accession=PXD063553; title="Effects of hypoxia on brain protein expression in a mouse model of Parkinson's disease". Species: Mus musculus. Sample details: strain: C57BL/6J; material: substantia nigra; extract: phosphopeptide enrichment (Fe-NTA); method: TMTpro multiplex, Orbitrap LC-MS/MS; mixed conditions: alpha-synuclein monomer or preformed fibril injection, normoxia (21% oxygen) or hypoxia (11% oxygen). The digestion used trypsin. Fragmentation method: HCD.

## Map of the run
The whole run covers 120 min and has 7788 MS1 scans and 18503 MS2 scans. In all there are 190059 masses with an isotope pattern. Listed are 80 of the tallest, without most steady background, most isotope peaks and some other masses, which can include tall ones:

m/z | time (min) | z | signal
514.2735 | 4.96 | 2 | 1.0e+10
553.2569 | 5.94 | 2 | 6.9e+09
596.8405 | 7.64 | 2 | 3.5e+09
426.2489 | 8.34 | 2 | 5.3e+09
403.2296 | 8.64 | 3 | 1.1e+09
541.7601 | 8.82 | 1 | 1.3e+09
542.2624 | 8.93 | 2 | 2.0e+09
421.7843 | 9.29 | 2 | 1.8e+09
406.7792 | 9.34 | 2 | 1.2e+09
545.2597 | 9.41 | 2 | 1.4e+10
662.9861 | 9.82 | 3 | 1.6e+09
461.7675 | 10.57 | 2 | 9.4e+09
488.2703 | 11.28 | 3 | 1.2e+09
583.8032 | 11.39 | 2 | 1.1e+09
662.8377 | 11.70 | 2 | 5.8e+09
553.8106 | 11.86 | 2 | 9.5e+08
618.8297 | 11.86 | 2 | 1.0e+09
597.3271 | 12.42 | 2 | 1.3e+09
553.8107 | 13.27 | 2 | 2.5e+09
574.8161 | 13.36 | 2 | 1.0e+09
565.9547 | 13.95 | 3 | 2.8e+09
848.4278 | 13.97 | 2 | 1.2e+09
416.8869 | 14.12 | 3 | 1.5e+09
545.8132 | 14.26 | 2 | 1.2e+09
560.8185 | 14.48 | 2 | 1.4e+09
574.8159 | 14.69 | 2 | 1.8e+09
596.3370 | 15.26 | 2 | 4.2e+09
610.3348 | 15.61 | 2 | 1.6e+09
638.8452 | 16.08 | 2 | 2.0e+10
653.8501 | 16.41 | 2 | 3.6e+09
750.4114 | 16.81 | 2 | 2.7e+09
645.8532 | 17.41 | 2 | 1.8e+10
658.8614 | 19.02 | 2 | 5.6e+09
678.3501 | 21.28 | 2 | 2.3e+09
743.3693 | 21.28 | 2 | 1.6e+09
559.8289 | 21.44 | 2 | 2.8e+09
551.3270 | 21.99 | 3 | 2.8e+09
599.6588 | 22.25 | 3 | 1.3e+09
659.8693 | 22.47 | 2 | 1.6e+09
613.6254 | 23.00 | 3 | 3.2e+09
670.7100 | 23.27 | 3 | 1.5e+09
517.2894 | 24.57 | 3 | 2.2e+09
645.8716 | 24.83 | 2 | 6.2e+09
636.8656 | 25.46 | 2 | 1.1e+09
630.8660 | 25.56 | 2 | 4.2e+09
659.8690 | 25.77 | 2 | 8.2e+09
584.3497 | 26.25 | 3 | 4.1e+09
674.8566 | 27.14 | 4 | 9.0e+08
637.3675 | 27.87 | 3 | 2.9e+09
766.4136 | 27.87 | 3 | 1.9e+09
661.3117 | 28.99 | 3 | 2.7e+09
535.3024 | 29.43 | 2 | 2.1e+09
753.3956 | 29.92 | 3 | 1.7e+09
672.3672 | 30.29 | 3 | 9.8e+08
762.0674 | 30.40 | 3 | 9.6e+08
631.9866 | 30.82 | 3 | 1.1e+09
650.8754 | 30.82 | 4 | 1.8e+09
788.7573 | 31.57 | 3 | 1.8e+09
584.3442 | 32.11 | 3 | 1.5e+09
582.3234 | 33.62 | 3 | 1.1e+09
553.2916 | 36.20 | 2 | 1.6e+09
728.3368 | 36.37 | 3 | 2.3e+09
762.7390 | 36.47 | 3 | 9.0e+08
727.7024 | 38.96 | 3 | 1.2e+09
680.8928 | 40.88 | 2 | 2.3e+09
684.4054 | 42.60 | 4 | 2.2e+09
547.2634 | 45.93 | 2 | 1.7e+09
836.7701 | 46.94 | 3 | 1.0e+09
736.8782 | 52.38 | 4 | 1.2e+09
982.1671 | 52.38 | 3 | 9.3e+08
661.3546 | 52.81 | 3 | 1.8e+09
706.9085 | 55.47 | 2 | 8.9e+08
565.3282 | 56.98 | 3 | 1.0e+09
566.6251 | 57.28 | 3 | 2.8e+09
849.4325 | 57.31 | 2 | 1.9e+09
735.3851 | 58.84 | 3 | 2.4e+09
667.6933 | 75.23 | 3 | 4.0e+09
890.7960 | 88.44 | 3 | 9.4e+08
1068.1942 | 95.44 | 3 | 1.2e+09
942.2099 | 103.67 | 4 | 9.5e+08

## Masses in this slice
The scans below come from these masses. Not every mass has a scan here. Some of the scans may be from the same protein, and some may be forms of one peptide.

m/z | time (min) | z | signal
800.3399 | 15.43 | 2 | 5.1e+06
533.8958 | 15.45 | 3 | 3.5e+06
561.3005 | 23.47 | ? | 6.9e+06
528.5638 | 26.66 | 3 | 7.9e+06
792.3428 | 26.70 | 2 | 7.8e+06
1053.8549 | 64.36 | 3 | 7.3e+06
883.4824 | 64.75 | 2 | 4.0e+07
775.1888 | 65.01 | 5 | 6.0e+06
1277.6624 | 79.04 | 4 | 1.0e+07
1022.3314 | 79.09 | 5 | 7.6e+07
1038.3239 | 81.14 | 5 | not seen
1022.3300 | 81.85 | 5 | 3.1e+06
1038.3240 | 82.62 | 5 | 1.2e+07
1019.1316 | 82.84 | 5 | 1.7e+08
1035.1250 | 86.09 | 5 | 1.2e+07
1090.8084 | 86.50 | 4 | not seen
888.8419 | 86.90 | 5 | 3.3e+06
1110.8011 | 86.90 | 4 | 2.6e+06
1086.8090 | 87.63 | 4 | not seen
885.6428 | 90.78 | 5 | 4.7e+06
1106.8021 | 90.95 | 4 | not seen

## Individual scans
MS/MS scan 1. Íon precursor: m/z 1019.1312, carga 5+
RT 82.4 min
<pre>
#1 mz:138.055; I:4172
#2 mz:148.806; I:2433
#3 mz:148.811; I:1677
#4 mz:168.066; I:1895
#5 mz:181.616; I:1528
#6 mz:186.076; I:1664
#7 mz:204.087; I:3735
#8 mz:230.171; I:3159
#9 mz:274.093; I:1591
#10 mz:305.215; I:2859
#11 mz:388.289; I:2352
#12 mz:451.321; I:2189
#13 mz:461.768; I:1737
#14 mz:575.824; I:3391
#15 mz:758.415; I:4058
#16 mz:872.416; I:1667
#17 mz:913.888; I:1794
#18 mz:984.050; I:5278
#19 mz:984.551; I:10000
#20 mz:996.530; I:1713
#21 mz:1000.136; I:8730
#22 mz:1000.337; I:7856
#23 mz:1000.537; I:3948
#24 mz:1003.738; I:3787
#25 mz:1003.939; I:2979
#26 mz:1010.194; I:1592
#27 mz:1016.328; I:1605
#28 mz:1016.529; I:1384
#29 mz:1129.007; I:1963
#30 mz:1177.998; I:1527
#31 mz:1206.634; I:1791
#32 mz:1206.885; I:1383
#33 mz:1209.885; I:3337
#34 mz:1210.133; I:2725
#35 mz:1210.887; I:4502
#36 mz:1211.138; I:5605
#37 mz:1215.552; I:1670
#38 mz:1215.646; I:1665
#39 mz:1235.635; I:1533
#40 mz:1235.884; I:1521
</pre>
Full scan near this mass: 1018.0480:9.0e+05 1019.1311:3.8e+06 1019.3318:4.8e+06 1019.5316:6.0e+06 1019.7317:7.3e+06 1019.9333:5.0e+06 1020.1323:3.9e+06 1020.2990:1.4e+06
Marked peaks: 451.321 [y1 +K(tmtpro)], 461.768 [y5++], 575.824 [y7++ +ID], 984.050 [y15++], 872.416 [b5], 1215.552 [b8 +VED], 305.215 [intact tag], 984.551 [y15++ 13C]
Proposed peptide: (tmtpro)-GSYMEVEDNRS(ph)QVETEDLILK(tmtpro)PGVVHVIDIDRGEEK(tmtpro), probability 40%; else (tmtpro)-GSYMEVEDNRSQVET(ph)EDLILK(tmtpro)PGVVHVIDIDRGEEK(tmtpro), probability 15%
Too few site-determining ions to place the modification firmly.
Protein: Aquaporin-4 (Aqp4, P55088), if the peptide is right

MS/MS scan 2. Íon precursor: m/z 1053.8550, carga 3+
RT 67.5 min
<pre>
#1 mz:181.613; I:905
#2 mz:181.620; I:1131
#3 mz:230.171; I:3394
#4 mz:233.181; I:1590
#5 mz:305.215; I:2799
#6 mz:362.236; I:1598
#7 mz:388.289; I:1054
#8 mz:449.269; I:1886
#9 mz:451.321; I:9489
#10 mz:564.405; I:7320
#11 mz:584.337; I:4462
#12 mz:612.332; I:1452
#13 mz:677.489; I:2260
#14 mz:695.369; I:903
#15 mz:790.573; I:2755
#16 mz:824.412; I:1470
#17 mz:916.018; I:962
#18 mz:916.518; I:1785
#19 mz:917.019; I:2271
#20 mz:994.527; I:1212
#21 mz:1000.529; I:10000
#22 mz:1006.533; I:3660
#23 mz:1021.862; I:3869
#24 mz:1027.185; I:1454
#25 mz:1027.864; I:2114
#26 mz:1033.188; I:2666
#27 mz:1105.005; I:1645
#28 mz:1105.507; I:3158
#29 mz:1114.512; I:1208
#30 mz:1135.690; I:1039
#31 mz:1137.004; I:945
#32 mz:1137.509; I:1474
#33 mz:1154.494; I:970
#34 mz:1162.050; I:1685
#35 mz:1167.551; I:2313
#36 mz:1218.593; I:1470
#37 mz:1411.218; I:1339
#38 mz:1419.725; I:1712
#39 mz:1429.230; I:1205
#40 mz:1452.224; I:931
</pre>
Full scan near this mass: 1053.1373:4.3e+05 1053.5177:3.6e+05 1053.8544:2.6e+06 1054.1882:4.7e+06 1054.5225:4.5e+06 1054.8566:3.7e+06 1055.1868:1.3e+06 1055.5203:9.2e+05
Marked peaks: 451.321 [y1 +K(tmtpro)], 564.405 [y2 +L], 677.489 [y3 +I], 790.573 [y4 +L], 1135.690 [y7 +TED], 362.236 [b1 +(tmtpro)-G], 449.269 [b2 +S], 612.332 [b3 +Y], 916.018 [y13-H3PO4++], 695.369 [b4-CH4SO], 824.412 [b5-CH4SO], 1167.551 [b8-CH4SO], 584.337 [a3], 305.215 [intact tag], 916.518 [y13-H3PO4++ 13C], 917.019 [y13-H3PO4++ 13C2]
Proposed peptide: (tmtpro)-GSYM(ox)EVEDNRS(ph)QVETEDLILK(tmtpro), probability 85%
Protein: Aquaporin-4 (Aqp4, P55088)

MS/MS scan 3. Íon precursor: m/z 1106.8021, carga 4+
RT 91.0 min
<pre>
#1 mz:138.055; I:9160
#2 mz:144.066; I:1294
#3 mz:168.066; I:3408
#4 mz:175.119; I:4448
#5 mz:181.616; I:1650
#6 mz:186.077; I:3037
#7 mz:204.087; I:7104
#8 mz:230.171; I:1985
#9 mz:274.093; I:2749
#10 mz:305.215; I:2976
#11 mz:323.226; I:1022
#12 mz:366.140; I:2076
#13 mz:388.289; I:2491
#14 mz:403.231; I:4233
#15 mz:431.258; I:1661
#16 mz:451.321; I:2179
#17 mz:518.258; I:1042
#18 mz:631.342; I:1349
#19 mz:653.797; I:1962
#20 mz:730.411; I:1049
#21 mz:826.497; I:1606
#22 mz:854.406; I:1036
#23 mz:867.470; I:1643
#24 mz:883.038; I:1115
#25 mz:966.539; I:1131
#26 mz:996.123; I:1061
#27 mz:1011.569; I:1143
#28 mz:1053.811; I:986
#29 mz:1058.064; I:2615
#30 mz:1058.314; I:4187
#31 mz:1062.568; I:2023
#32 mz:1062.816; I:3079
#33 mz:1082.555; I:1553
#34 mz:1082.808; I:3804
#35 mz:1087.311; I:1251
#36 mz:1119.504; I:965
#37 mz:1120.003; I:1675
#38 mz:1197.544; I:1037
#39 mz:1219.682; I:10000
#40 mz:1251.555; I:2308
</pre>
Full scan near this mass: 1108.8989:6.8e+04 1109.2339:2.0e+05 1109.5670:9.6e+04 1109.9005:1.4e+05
Marked peaks: 175.119 [y1 +R], 403.231 [y3 +ID], 518.258 [y4 +D], 631.342 [y5 +I], 730.411 [y6 +V], 867.470 [y7 +H], 966.539 [y8 +V], 1219.682 [y11 +PGV], 826.497 [y12++ +K(tmtpro)], 883.038 [y13++ +L], 996.123 [y15++ +LI], 431.258 [b2-H3PO4], 854.406 [b5-H3PO4], 1197.544 [b8-H3PO4], 305.215 [intact tag]
Proposed peptide: (tmtpro)-GS(ph)YMEVEDNRS(ph)QVETEDLILK(tmtpro)PGVVHVIDIDR, probability 60%; else (tmtpro)-GS(ph)YMEVEDNRSQVET(ph)EDLILK(tmtpro)PGVVHVIDIDR, probability 25%
Too few site-determining ions to place the modification firmly.
Protein: Aquaporin-4 (Aqp4, P55088)

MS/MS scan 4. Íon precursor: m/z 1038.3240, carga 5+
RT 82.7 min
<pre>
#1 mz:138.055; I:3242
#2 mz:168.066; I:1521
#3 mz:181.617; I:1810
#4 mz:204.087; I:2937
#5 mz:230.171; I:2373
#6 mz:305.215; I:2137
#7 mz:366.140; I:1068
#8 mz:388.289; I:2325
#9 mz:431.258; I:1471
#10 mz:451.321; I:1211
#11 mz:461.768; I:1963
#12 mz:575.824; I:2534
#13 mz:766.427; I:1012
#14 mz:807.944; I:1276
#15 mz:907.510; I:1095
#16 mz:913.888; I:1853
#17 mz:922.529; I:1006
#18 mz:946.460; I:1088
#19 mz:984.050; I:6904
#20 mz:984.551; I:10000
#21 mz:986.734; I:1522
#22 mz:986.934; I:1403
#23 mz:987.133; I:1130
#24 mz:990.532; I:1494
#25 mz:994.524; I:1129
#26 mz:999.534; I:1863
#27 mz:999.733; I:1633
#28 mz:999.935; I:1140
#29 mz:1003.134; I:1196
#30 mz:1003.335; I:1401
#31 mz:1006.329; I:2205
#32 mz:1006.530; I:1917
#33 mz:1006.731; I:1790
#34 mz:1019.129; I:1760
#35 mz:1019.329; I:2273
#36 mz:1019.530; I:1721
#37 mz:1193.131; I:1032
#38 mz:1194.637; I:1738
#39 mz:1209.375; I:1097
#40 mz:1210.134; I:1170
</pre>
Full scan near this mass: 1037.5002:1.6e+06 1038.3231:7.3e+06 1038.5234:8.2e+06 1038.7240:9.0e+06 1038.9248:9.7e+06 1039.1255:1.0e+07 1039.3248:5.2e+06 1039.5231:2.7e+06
Marked peaks: 451.321 [y1 +K(tmtpro)], 766.427 [y4 +GEE], 922.529 [y5 +R], 461.768 [y5++], 575.824 [y7++ +ID], 807.944 [y11++], 984.050 [y15++], 431.258 [b2-H3PO4], 305.215 [intact tag], 984.551 [y15++ 13C]
Proposed peptide: (tmtpro)-GS(ph)YM(ox)EVEDNRS(ph)QVETEDLILK(tmtpro)PGVVHVIDIDRGEEK(tmtpro), probability 30%; else (tmtpro)-GS(ph)YM(ox)EVEDNRSQVET(ph)EDLILK(tmtpro)PGVVHVIDIDRGEEK(tmtpro), probability 15%; else (tmtpro)-GS(ph)Y(ph)M(ox)EVEDNRSQVETEDLILK(tmtpro)PGVVHVIDIDRGEEK(tmtpro), probability 10%
Too few site-determining ions to place the modification firmly.
Protein: Aquaporin-4 (Aqp4, P55088), if the peptide is right

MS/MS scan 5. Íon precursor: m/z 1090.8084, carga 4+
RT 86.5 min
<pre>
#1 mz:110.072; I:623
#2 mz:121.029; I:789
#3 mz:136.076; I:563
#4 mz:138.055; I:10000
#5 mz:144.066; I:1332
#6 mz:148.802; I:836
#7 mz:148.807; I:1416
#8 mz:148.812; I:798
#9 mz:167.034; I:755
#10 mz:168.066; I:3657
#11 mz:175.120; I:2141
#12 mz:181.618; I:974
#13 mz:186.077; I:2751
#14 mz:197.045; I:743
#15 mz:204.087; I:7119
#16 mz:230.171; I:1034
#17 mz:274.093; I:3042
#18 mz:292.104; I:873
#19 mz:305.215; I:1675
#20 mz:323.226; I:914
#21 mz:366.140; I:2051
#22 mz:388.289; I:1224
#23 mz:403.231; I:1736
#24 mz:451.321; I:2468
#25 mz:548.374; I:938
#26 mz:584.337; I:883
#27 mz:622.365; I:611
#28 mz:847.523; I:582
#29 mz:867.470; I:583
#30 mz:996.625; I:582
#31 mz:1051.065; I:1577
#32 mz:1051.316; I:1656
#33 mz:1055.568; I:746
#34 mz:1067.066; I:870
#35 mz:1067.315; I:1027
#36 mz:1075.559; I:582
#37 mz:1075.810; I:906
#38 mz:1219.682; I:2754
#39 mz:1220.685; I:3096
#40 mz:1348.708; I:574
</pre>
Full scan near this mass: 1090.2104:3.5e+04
Marked peaks: 175.120 [y1 +R], 403.231 [y3 +ID], 867.470 [y7], 1219.682 [y11], 110.072 [immonium H], 136.076 [immonium Y], 305.215 [intact tag], 1220.685 [y11 13C]
Proposed peptide: (tmtpro)-GSY(ph)M(ox)EVEDNRSQVETEDLILK(tmtpro)PGVVHVIDIDR, probability 40%; else (tmtpro)-GS(ph)YM(ox)EVEDNRSQVETEDLILK(tmtpro)PGVVHVIDIDR, probability 15%
Too few site-determining ions to place the modification firmly.
Protein: Aquaporin-4 (Aqp4, P55088), if the peptide is right

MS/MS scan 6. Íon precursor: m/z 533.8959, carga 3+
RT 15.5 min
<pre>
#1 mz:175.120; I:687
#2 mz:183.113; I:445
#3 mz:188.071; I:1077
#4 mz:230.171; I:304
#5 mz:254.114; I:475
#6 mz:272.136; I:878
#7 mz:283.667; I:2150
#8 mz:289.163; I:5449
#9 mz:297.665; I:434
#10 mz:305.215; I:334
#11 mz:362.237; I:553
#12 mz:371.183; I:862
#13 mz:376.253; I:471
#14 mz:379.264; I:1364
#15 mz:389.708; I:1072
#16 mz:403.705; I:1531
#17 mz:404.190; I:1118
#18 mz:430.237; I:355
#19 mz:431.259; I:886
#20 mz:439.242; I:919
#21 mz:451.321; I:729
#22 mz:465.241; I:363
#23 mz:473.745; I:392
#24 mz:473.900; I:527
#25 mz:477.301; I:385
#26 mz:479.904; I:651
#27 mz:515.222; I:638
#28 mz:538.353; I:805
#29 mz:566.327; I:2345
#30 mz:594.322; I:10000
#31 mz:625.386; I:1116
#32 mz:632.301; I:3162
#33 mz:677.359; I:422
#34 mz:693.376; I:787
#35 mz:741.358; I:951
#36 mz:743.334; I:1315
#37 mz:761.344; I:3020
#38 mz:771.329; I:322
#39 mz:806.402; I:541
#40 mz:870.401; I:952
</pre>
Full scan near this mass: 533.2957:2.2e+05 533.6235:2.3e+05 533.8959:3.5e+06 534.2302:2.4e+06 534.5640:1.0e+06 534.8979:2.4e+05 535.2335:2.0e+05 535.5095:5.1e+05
Marked peaks: 175.120 [y1 +R], 289.163 [y2 +N], 404.190 [y3 +D], 632.301 [y5 +VE], 761.344 [y6 +E], 362.237 [b1 +(tmtpro)-G], 272.136 [y2-NH3], 515.222 [y4-H2O], 743.334 [y6-H2O], 431.259 [b2-H3PO4], 594.322 [b3-H3PO4], 741.358 [b4-H3PO4], 870.401 [b5-H3PO4], 305.215 [intact tag]
Proposed peptide: (tmtpro)-GS(ph)YM(ox)EVEDNR, probability 99%
Protein: Aquaporin-4 (Aqp4, P55088)

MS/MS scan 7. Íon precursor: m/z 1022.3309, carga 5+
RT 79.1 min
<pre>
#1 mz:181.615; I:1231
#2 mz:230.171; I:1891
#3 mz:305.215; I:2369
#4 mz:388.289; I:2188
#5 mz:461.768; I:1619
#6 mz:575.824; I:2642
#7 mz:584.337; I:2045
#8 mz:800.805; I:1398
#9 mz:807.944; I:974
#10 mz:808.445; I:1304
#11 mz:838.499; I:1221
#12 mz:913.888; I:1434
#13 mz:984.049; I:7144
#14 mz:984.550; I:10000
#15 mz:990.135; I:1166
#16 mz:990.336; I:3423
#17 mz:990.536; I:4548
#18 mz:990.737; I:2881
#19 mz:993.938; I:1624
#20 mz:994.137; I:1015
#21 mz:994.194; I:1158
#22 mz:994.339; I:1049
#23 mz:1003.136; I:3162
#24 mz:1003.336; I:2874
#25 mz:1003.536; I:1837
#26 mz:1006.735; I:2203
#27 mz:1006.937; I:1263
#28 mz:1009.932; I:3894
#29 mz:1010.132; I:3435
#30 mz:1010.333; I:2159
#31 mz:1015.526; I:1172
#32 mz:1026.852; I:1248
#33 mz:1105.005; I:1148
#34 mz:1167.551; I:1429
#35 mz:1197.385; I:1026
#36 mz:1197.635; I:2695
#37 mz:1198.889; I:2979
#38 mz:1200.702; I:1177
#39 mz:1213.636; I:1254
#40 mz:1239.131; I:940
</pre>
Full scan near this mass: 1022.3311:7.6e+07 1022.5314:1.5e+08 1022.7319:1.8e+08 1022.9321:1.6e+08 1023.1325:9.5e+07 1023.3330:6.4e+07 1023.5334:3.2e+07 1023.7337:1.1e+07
Marked peaks: 461.768 [y5++], 575.824 [y7++ +ID], 807.944 [y11++], 984.049 [y15++], 305.215 [intact tag], 808.445 [y11++ 13C], 984.550 [y15++ 13C]
Proposed peptide: (tmtpro)-GSY(ph)M(ox)EVEDNRSQVETEDLILK(tmtpro)PGVVHVIDIDRGEEK(tmtpro), probability 25%; else (tmtpro)-GS(ph)YM(ox)EVEDNRSQVETEDLILK(tmtpro)PGVVHVIDIDRGEEK(tmtpro), probability 25%
Too few site-determining ions to place the modification firmly.
Protein: Aquaporin-4 (Aqp4, P55088), if the peptide is right

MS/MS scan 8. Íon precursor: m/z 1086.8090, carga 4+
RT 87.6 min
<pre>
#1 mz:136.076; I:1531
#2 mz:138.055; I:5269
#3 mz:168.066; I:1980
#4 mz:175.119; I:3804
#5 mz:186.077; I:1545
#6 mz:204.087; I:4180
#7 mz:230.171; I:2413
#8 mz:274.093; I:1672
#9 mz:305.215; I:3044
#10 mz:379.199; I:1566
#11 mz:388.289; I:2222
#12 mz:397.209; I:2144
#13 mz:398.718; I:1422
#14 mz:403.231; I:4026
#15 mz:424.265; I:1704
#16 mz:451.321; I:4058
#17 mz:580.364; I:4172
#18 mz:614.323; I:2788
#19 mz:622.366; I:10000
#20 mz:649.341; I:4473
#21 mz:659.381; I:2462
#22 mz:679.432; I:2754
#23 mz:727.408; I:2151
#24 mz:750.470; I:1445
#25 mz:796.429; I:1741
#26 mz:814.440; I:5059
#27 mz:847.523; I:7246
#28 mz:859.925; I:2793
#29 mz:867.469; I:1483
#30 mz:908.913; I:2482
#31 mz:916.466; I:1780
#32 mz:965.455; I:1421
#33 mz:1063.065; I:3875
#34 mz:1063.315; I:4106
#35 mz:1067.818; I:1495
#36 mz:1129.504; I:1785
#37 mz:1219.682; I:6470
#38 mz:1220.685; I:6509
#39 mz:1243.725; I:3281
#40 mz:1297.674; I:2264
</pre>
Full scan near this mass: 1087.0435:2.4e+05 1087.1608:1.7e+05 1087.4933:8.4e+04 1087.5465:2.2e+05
Marked peaks: 175.119 [y1 +R], 403.231 [y3 +ID], 867.469 [y7], 1219.682 [y11], 614.323 [y5-NH3], 136.076 [immonium Y], 305.215 [intact tag], 1220.685 [y11 13C]
Proposed peptide: (tmtpro)-GSY(ph)MEVEDNRSQVETEDLILK(tmtpro)PGVVHVIDIDR, probability 50%; else (tmtpro)-GS(ph)YMEVEDNRSQVETEDLILK(tmtpro)PGVVHVIDIDR, probability 10%
Too few site-determining ions to place the modification firmly.
Protein: Aquaporin-4 (Aqp4, P55088), if the peptide is right

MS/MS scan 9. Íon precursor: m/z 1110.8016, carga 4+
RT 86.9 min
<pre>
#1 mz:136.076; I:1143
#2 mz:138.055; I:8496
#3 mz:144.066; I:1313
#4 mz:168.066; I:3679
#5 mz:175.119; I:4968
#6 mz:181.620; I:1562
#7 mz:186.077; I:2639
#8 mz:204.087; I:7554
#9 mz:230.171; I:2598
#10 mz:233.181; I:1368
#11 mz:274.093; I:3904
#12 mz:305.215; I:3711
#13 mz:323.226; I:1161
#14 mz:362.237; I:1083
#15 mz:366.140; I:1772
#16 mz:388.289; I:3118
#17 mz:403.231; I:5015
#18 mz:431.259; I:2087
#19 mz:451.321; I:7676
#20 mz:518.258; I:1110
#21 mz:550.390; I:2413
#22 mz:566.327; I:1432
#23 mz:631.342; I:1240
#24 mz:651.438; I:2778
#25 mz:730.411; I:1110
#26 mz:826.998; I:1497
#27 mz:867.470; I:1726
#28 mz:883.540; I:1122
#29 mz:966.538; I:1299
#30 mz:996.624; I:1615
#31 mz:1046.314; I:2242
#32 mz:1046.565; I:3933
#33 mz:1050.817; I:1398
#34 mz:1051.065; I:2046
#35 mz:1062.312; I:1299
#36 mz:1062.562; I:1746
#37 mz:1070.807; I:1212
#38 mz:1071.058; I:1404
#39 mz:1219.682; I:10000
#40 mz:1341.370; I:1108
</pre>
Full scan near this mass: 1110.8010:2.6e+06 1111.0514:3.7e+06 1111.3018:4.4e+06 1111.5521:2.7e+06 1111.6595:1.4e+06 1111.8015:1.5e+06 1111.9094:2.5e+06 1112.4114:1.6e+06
Marked peaks: 175.119 [y1 +R], 403.231 [y3 +ID], 518.258 [y4 +D], 631.342 [y5 +I], 730.411 [y6 +V], 867.470 [y7 +H], 966.538 [y8 +V], 1219.682 [y11 +PGV], 362.237 [b1 +(tmtpro)-G], 431.259 [b2-H3PO4], 136.076 [immonium Y], 305.215 [intact tag]
Proposed peptide: (tmtpro)-GS(ph)YM(ox)EVEDNRS(ph)QVETEDLILK(tmtpro)PGVVHVIDIDR, probability 35%; else (tmtpro)-GS(ph)Y(ph)M(ox)EVEDNRSQVETEDLILK(tmtpro)PGVVHVIDIDR, probability 35%; else (tmtpro)-GS(ph)YM(ox)EVEDNRSQVET(ph)EDLILK(tmtpro)PGVVHVIDIDR, probability 15%
Too few site-determining ions to place the modification firmly.
Protein: Aquaporin-4 (Aqp4, P55088)

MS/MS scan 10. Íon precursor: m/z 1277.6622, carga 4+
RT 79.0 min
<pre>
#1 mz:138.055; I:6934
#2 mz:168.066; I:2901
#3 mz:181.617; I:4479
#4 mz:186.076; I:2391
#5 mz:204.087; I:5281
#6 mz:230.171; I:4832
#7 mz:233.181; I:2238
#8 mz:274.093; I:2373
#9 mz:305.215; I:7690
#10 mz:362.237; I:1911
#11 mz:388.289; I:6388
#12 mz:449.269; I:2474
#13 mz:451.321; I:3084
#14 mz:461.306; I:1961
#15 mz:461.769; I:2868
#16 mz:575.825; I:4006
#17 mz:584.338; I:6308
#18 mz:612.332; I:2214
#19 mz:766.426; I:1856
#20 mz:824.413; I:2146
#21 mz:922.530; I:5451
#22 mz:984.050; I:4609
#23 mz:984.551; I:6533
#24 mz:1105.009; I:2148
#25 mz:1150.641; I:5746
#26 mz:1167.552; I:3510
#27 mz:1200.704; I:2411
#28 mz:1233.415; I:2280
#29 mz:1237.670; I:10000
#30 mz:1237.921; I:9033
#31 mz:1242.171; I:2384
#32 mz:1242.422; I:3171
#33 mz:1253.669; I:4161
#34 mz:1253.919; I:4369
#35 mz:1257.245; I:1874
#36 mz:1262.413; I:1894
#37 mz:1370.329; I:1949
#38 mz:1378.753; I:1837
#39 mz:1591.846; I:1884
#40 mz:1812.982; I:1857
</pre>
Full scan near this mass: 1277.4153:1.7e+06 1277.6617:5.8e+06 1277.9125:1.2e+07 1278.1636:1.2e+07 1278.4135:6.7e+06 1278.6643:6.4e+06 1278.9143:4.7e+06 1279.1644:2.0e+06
Compared with scan 2, this peptide measures about 1948.08 Da heavier. The peaks in common include scan 2's b1, b2, b3 and y1.
Marked peaks: 451.321 [y1 +K(tmtpro)], 766.426 [y4 +GEE], 922.530 [y5 +R], 461.769 [y5++], 1150.641 [y7 +ID], 575.825 [y7++], 1378.753 [y9 +ID], 984.050 [y15++], 362.237 [b1 +(tmtpro)-G], 449.269 [b2 +S], 612.332 [b3 +Y], 824.413 [b5-CH4SO], 1167.552 [b8-CH4SO], 584.338 [a3], 305.215 [intact tag], 984.551 [y15++ 13C]
Proposed peptide: (tmtpro)-GSYM(ox)EVEDNRS(ph)QVETEDLILK(tmtpro)PGVVHVIDIDRGEEK(tmtpro), probability 65%; else (tmtpro)-GSYM(ox)EVEDNRSQVET(ph)EDLILK(tmtpro)PGVVHVIDIDRGEEK(tmtpro), probability 25%
Too few site-determining ions to place the modification firmly.
Protein: Aquaporin-4 (Aqp4, P55088)

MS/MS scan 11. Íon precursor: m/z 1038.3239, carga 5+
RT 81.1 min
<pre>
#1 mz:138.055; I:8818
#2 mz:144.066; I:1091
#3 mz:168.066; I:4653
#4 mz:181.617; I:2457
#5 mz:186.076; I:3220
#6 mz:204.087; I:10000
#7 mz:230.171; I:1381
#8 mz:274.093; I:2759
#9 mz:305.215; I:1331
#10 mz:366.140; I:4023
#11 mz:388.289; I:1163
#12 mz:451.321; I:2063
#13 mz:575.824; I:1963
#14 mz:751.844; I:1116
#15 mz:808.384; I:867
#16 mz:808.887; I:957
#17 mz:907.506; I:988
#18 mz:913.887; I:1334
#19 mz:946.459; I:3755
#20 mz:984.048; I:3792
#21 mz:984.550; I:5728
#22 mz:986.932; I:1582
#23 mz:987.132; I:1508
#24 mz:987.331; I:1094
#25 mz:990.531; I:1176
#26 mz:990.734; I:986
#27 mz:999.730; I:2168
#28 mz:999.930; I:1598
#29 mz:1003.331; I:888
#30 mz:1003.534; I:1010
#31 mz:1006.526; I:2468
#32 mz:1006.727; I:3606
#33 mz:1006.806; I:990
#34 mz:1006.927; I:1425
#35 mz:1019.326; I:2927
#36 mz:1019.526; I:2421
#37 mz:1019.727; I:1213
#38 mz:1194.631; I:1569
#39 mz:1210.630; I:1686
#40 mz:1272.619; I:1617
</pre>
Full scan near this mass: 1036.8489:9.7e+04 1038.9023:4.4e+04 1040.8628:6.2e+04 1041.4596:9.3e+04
Marked peaks: 451.321 [y1 +K(tmtpro)], 575.824 [y7++], 984.048 [y15++], 1019.526 [y6-H2O], 305.215 [intact tag], 984.550 [y15++ 13C]
Proposed peptide: (tmtpro)-GS(ph)YM(ox)EVEDNRS(ph)QVETEDLILK(tmtpro)PGVVHVIDIDRGEEK(tmtpro), probability 20%; else (tmtpro)-GS(ph)Y(ph)M(ox)EVEDNRSQVETEDLILK(tmtpro)PGVVHVIDIDRGEEK(tmtpro), probability 20%; else (tmtpro)-GS(ph)YM(ox)EVEDNRSQVET(ph)EDLILK(tmtpro)PGVVHVIDIDRGEEK(tmtpro), probability 10%; else (tmtpro)-GSY(ph)M(ox)EVEDNRS(ph)QVETEDLILK(tmtpro)PGVVHVIDIDRGEEK(tmtpro), probability 5%
Too few site-determining ions to place the modification firmly.
Protein: Aquaporin-4 (Aqp4, P55088), if the peptide is right

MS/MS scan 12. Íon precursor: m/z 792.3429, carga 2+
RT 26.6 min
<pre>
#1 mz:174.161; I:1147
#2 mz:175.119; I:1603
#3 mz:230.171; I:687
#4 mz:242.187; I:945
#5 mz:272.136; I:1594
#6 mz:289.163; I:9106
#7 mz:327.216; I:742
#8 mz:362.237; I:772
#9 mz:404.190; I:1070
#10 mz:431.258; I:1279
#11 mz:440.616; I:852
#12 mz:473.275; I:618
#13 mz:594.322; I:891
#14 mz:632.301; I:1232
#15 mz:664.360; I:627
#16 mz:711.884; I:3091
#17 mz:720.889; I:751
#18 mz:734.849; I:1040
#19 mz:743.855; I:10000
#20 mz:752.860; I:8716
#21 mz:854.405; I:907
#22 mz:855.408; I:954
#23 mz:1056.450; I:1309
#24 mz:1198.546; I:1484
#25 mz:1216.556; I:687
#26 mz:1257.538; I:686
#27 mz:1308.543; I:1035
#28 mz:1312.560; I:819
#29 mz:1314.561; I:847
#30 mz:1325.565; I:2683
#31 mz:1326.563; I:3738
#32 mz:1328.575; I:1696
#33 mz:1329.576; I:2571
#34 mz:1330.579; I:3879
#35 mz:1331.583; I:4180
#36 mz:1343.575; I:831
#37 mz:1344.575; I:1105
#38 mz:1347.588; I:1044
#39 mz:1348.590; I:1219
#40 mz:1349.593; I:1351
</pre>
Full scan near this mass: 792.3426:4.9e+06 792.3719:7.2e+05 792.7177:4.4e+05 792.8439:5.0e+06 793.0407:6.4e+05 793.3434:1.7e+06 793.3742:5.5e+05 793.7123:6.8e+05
Relative to scan 6, the neutral mass is about 15.99 Da lighter. Shared peaks include scan 6's b1, y1, y2, y3 and y5.
Marked peaks: 175.119 [y1 +R], 289.163 [y2 +N], 404.190 [y3 +D], 632.301 [y5 +VE], 362.237 [b1 +(tmtpro)-G], 272.136 [y2-NH3], 431.258 [b2-H3PO4], 594.322 [b3-H3PO4], 854.405 [b5-H3PO4], 855.408 [b5-H3PO4 13C]
Proposed peptide: (tmtpro)-GS(ph)YMEVEDNR, probability 99%
Protein: Aquaporin-4 (Aqp4, P55088)

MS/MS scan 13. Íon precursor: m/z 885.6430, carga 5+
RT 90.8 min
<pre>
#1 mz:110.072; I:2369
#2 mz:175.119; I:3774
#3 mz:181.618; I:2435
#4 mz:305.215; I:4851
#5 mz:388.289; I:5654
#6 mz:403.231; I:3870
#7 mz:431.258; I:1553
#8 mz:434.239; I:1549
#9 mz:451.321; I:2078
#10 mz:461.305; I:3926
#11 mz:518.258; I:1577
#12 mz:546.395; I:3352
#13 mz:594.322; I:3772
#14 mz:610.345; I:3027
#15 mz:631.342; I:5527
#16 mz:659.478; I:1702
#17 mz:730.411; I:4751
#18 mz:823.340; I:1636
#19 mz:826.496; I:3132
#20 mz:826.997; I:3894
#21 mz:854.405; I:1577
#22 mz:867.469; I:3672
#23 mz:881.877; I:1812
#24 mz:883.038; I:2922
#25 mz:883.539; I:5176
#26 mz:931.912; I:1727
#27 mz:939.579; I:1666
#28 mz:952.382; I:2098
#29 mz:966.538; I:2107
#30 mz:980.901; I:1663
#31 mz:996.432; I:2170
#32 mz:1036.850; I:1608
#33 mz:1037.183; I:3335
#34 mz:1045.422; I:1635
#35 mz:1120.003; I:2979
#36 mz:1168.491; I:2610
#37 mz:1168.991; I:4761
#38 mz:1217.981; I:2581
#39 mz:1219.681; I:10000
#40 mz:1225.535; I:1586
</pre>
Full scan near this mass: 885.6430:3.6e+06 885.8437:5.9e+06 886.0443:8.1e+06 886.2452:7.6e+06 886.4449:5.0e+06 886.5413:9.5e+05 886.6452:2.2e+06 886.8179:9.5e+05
Marked peaks: 175.119 [y1 +R], 403.231 [y3 +ID], 518.258 [y4 +D], 631.342 [y5 +I], 730.411 [y6 +V], 867.469 [y7 +H], 434.239 [y7++], 966.538 [y8 +V], 1219.681 [y11 +PGV], 610.345 [y11++], 826.496 [y12++ +K(tmtpro)], 883.038 [y13++ +L], 939.579 [y14++ +I], 823.340 [b4], 952.382 [b5 +E], 431.258 [b2-H3PO4], 594.322 [b3-H3PO4], 854.405 [b5-H3PO4], 881.877 [b12-H3PO4++], 1168.491 [b17-H3PO4++], 546.395 [int(LK(tmtpro))], 659.478 [int(ILK(tmtpro))], 110.072 [immonium H], 305.215 [intact tag], 826.997 [y12++ 13C], 883.539 [y13++ 13C], 1168.991 [b17-H3PO4++ 13C]
Proposed peptide: (tmtpro)-GS(ph)YMEVEDNRS(ph)QVETEDLILK(tmtpro)PGVVHVIDIDR, probability 90%; else (tmtpro)-GS(ph)YMEVEDNRSQVET(ph)EDLILK(tmtpro)PGVVHVIDIDR, probability 10%
Too few site-determining ions to place the modification firmly.
Protein: Aquaporin-4 (Aqp4, P55088)

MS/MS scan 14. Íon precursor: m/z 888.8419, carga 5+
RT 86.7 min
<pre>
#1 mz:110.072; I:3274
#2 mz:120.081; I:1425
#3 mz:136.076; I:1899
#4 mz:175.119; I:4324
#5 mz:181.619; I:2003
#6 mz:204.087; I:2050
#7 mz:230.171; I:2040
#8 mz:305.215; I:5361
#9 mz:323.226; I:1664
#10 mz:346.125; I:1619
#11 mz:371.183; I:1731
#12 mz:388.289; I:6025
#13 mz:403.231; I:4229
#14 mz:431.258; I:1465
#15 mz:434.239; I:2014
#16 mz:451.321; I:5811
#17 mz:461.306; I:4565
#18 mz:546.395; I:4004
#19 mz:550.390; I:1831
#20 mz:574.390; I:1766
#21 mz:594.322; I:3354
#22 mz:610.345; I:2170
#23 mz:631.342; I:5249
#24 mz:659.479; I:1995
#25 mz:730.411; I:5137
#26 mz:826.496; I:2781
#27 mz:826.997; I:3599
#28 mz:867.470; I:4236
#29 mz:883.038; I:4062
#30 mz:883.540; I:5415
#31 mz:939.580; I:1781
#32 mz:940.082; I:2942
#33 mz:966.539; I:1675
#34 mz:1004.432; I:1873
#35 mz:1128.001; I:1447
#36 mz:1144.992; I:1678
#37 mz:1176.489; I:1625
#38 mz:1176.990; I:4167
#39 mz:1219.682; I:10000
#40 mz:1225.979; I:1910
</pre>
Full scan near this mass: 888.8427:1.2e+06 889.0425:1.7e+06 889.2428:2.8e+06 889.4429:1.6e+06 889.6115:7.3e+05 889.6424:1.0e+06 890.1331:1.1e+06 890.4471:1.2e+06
Against scan 13, this peptide measures about 15.99 Da heavier. Shared peaks include scan 13's y7, y7++, y8, y11, y11++, y12++, y13++ and y14++.
Marked peaks: 175.119 [y1 +R], 403.231 [y3 +ID], 631.342 [y5 +ID], 730.411 [y6 +V], 867.470 [y7 +H], 434.239 [y7++], 966.539 [y8 +V], 1219.682 [y11 +PGV], 610.345 [y11++], 826.496 [y12++ +K(tmtpro)], 883.038 [y13++ +L], 939.580 [y14++ +I], 431.258 [b2-H3PO4], 594.322 [b3-H3PO4], 1176.489 [b17-H3PO4++], 346.125 [int(TED)], 546.395 [int(LK(tmtpro))], 659.479 [int(ILK(tmtpro))], 110.072 [immonium H], 136.076 [immonium Y], 305.215 [intact tag], 826.997 [y12++ 13C], 883.540 [y13++ 13C], 940.082 [y14++ 13C], 1176.990 [b17-H3PO4++ 13C]
Proposed peptide: (tmtpro)-GS(ph)YM(ox)EVEDNRS(ph)QVETEDLILK(tmtpro)PGVVHVIDIDR, probability 60%; else (tmtpro)-GS(ph)YM(ox)EVEDNRSQVET(ph)EDLILK(tmtpro)PGVVHVIDIDR, probability 25%; else (tmtpro)-GS(ph)Y(ph)M(ox)EVEDNRSQVETEDLILK(tmtpro)PGVVHVIDIDR, probability 5%
Too few site-determining ions to place the modification firmly.
Protein: Aquaporin-4 (Aqp4, P55088)

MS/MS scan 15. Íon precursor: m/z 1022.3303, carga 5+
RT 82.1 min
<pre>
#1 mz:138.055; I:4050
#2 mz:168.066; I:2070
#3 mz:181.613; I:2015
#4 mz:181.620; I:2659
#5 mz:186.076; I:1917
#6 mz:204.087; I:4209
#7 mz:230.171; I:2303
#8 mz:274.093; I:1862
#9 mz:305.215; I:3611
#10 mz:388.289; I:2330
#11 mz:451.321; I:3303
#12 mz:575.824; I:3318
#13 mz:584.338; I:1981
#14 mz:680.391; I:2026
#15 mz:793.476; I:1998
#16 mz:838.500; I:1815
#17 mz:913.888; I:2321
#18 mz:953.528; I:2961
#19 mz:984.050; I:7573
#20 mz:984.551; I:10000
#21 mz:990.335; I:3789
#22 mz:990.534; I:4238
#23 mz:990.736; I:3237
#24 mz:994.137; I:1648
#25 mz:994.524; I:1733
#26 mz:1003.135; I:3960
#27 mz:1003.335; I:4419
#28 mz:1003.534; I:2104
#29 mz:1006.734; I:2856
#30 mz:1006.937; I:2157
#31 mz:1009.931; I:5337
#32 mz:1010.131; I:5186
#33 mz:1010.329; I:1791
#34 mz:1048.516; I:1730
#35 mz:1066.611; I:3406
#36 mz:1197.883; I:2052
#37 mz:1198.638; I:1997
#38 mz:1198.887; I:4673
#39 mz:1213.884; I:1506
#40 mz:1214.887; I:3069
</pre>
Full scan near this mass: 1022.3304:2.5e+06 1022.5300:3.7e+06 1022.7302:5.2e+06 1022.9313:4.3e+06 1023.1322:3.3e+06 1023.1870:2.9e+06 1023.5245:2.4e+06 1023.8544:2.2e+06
Marked peaks: 451.321 [y1 +K(tmtpro)], 575.824 [y7++], 984.050 [y15++], 305.215 [intact tag], 984.551 [y15++ 13C]
Proposed peptide: (tmtpro)-GS(ph)YM(ox)EVEDNRSQVETEDLILK(tmtpro)PGVVHVIDIDRGEEK(tmtpro), probability 30%; else (tmtpro)-GSY(ph)M(ox)EVEDNRSQVETEDLILK(tmtpro)PGVVHVIDIDRGEEK(tmtpro), probability 25%
Too few site-determining ions to place the modification firmly.
Protein: Aquaporin-4 (Aqp4, P55088), if the peptide is right

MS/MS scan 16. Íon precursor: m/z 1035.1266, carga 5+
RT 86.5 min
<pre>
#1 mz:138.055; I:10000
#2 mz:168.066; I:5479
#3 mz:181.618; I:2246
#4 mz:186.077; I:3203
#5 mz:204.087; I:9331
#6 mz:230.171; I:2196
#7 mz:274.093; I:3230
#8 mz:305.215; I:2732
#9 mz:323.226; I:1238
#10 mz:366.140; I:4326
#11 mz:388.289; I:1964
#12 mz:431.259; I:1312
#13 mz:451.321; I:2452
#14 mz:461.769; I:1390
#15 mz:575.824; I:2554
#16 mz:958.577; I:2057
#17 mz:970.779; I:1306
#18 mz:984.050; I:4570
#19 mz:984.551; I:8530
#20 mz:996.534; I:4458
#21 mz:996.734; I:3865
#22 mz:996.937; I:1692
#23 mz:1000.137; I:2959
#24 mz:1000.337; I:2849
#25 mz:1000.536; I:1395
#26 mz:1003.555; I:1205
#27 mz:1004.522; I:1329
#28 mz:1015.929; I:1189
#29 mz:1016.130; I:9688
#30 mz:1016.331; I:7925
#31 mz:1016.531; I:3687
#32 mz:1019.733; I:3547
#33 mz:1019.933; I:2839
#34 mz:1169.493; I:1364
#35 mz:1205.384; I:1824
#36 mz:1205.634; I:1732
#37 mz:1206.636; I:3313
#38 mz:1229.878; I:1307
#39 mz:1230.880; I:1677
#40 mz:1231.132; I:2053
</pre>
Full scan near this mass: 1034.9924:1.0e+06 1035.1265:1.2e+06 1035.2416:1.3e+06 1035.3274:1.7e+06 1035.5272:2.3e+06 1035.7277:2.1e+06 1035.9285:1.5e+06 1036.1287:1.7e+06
Marked peaks: 451.321 [y1 +K(tmtpro)], 461.769 [y5++], 575.824 [y7++ +ID], 984.050 [y15++], 431.259 [b2-H3PO4], 305.215 [intact tag], 984.551 [y15++ 13C]
Proposed peptide: (tmtpro)-GS(ph)Y(ph)MEVEDNRSQVETEDLILK(tmtpro)PGVVHVIDIDRGEEK(tmtpro), probability 25%; else (tmtpro)-GS(ph)YMEVEDNRS(ph)QVETEDLILK(tmtpro)PGVVHVIDIDRGEEK(tmtpro), probability 20%; else (tmtpro)-GS(ph)YMEVEDNRSQVET(ph)EDLILK(tmtpro)PGVVHVIDIDRGEEK(tmtpro), probability 10%
Too few site-determining ions to place the modification firmly.
Protein: Aquaporin-4 (Aqp4, P55088), if the peptide is right

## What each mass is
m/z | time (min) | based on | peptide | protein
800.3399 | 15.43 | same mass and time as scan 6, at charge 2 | (tmtpro)-GS(ph)YM(ox)EVEDNR | Aqp4
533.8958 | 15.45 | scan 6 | (tmtpro)-GS(ph)YM(ox)EVEDNR | Aqp4
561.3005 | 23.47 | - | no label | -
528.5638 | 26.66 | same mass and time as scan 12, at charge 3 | (tmtpro)-GS(ph)YMEVEDNR | Aqp4
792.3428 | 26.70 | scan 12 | (tmtpro)-GS(ph)YMEVEDNR | Aqp4
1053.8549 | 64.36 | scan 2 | (tmtpro)-GSYM(ox)EVEDNRS(ph)QVETEDLILK(tmtpro) | Aqp4
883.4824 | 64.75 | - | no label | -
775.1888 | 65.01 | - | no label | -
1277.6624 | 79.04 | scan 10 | (tmtpro)-GSYM(ox)EVEDNRS(ph)QVETEDLILK(tmtpro)PGVVHVIDIDRGEEK(tmtpro) (site uncertain) | Aqp4
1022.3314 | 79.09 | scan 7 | (tmtpro)-GSY(ph)M(ox)EVEDNRSQVETEDLILK(tmtpro)PGVVHVIDIDRGEEK(tmtpro) (only a guess) | Aqp4, if the peptide is right
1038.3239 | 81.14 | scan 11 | (tmtpro)-GS(ph)YM(ox)EVEDNRS(ph)QVETEDLILK(tmtpro)PGVVHVIDIDRGEEK(tmtpro) (only a guess) | Aqp4, if the peptide is right
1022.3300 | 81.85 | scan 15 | (tmtpro)-GS(ph)YM(ox)EVEDNRSQVETEDLILK(tmtpro)PGVVHVIDIDRGEEK(tmtpro) (only a guess) | Aqp4, if the peptide is right
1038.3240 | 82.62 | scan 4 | (tmtpro)-GS(ph)YM(ox)EVEDNRS(ph)QVETEDLILK(tmtpro)PGVVHVIDIDRGEEK(tmtpro) (only a guess) | Aqp4, if the peptide is right
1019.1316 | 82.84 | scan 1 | (tmtpro)-GSYMEVEDNRS(ph)QVETEDLILK(tmtpro)PGVVHVIDIDRGEEK(tmtpro) (only a guess) | Aqp4, if the peptide is right
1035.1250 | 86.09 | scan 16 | (tmtpro)-GS(ph)Y(ph)MEVEDNRSQVETEDLILK(tmtpro)PGVVHVIDIDRGEEK(tmtpro) (only a guess) | Aqp4, if the peptide is right
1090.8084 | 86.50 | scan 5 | (tmtpro)-GSY(ph)M(ox)EVEDNRSQVETEDLILK(tmtpro)PGVVHVIDIDR (only a guess) | Aqp4, if the peptide is right
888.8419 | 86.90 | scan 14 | (tmtpro)-GS(ph)YM(ox)EVEDNRS(ph)QVETEDLILK(tmtpro)PGVVHVIDIDR (site uncertain) | Aqp4
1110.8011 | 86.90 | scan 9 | (tmtpro)-GS(ph)YM(ox)EVEDNRS(ph)QVETEDLILK(tmtpro)PGVVHVIDIDR (site uncertain) | Aqp4
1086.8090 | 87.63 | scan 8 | (tmtpro)-GSY(ph)MEVEDNRSQVETEDLILK(tmtpro)PGVVHVIDIDR (only a guess) | Aqp4, if the peptide is right
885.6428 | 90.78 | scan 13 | (tmtpro)-GS(ph)YMEVEDNRS(ph)QVETEDLILK(tmtpro)PGVVHVIDIDR (site uncertain) | Aqp4
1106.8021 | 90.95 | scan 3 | (tmtpro)-GS(ph)YMEVEDNRS(ph)QVETEDLILK(tmtpro)PGVVHVIDIDR (site uncertain) | Aqp4

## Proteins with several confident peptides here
- Scans 2, 3, 6, 9, 10, 12, 13 and 14: 4 peptides of Aquaporin-4 (Aqp4, P55088). These scans cover residues 275-310 of its 323 residues. Scans 1, 4, 5, 7, 8, 11, 15 and 16 may belong here too.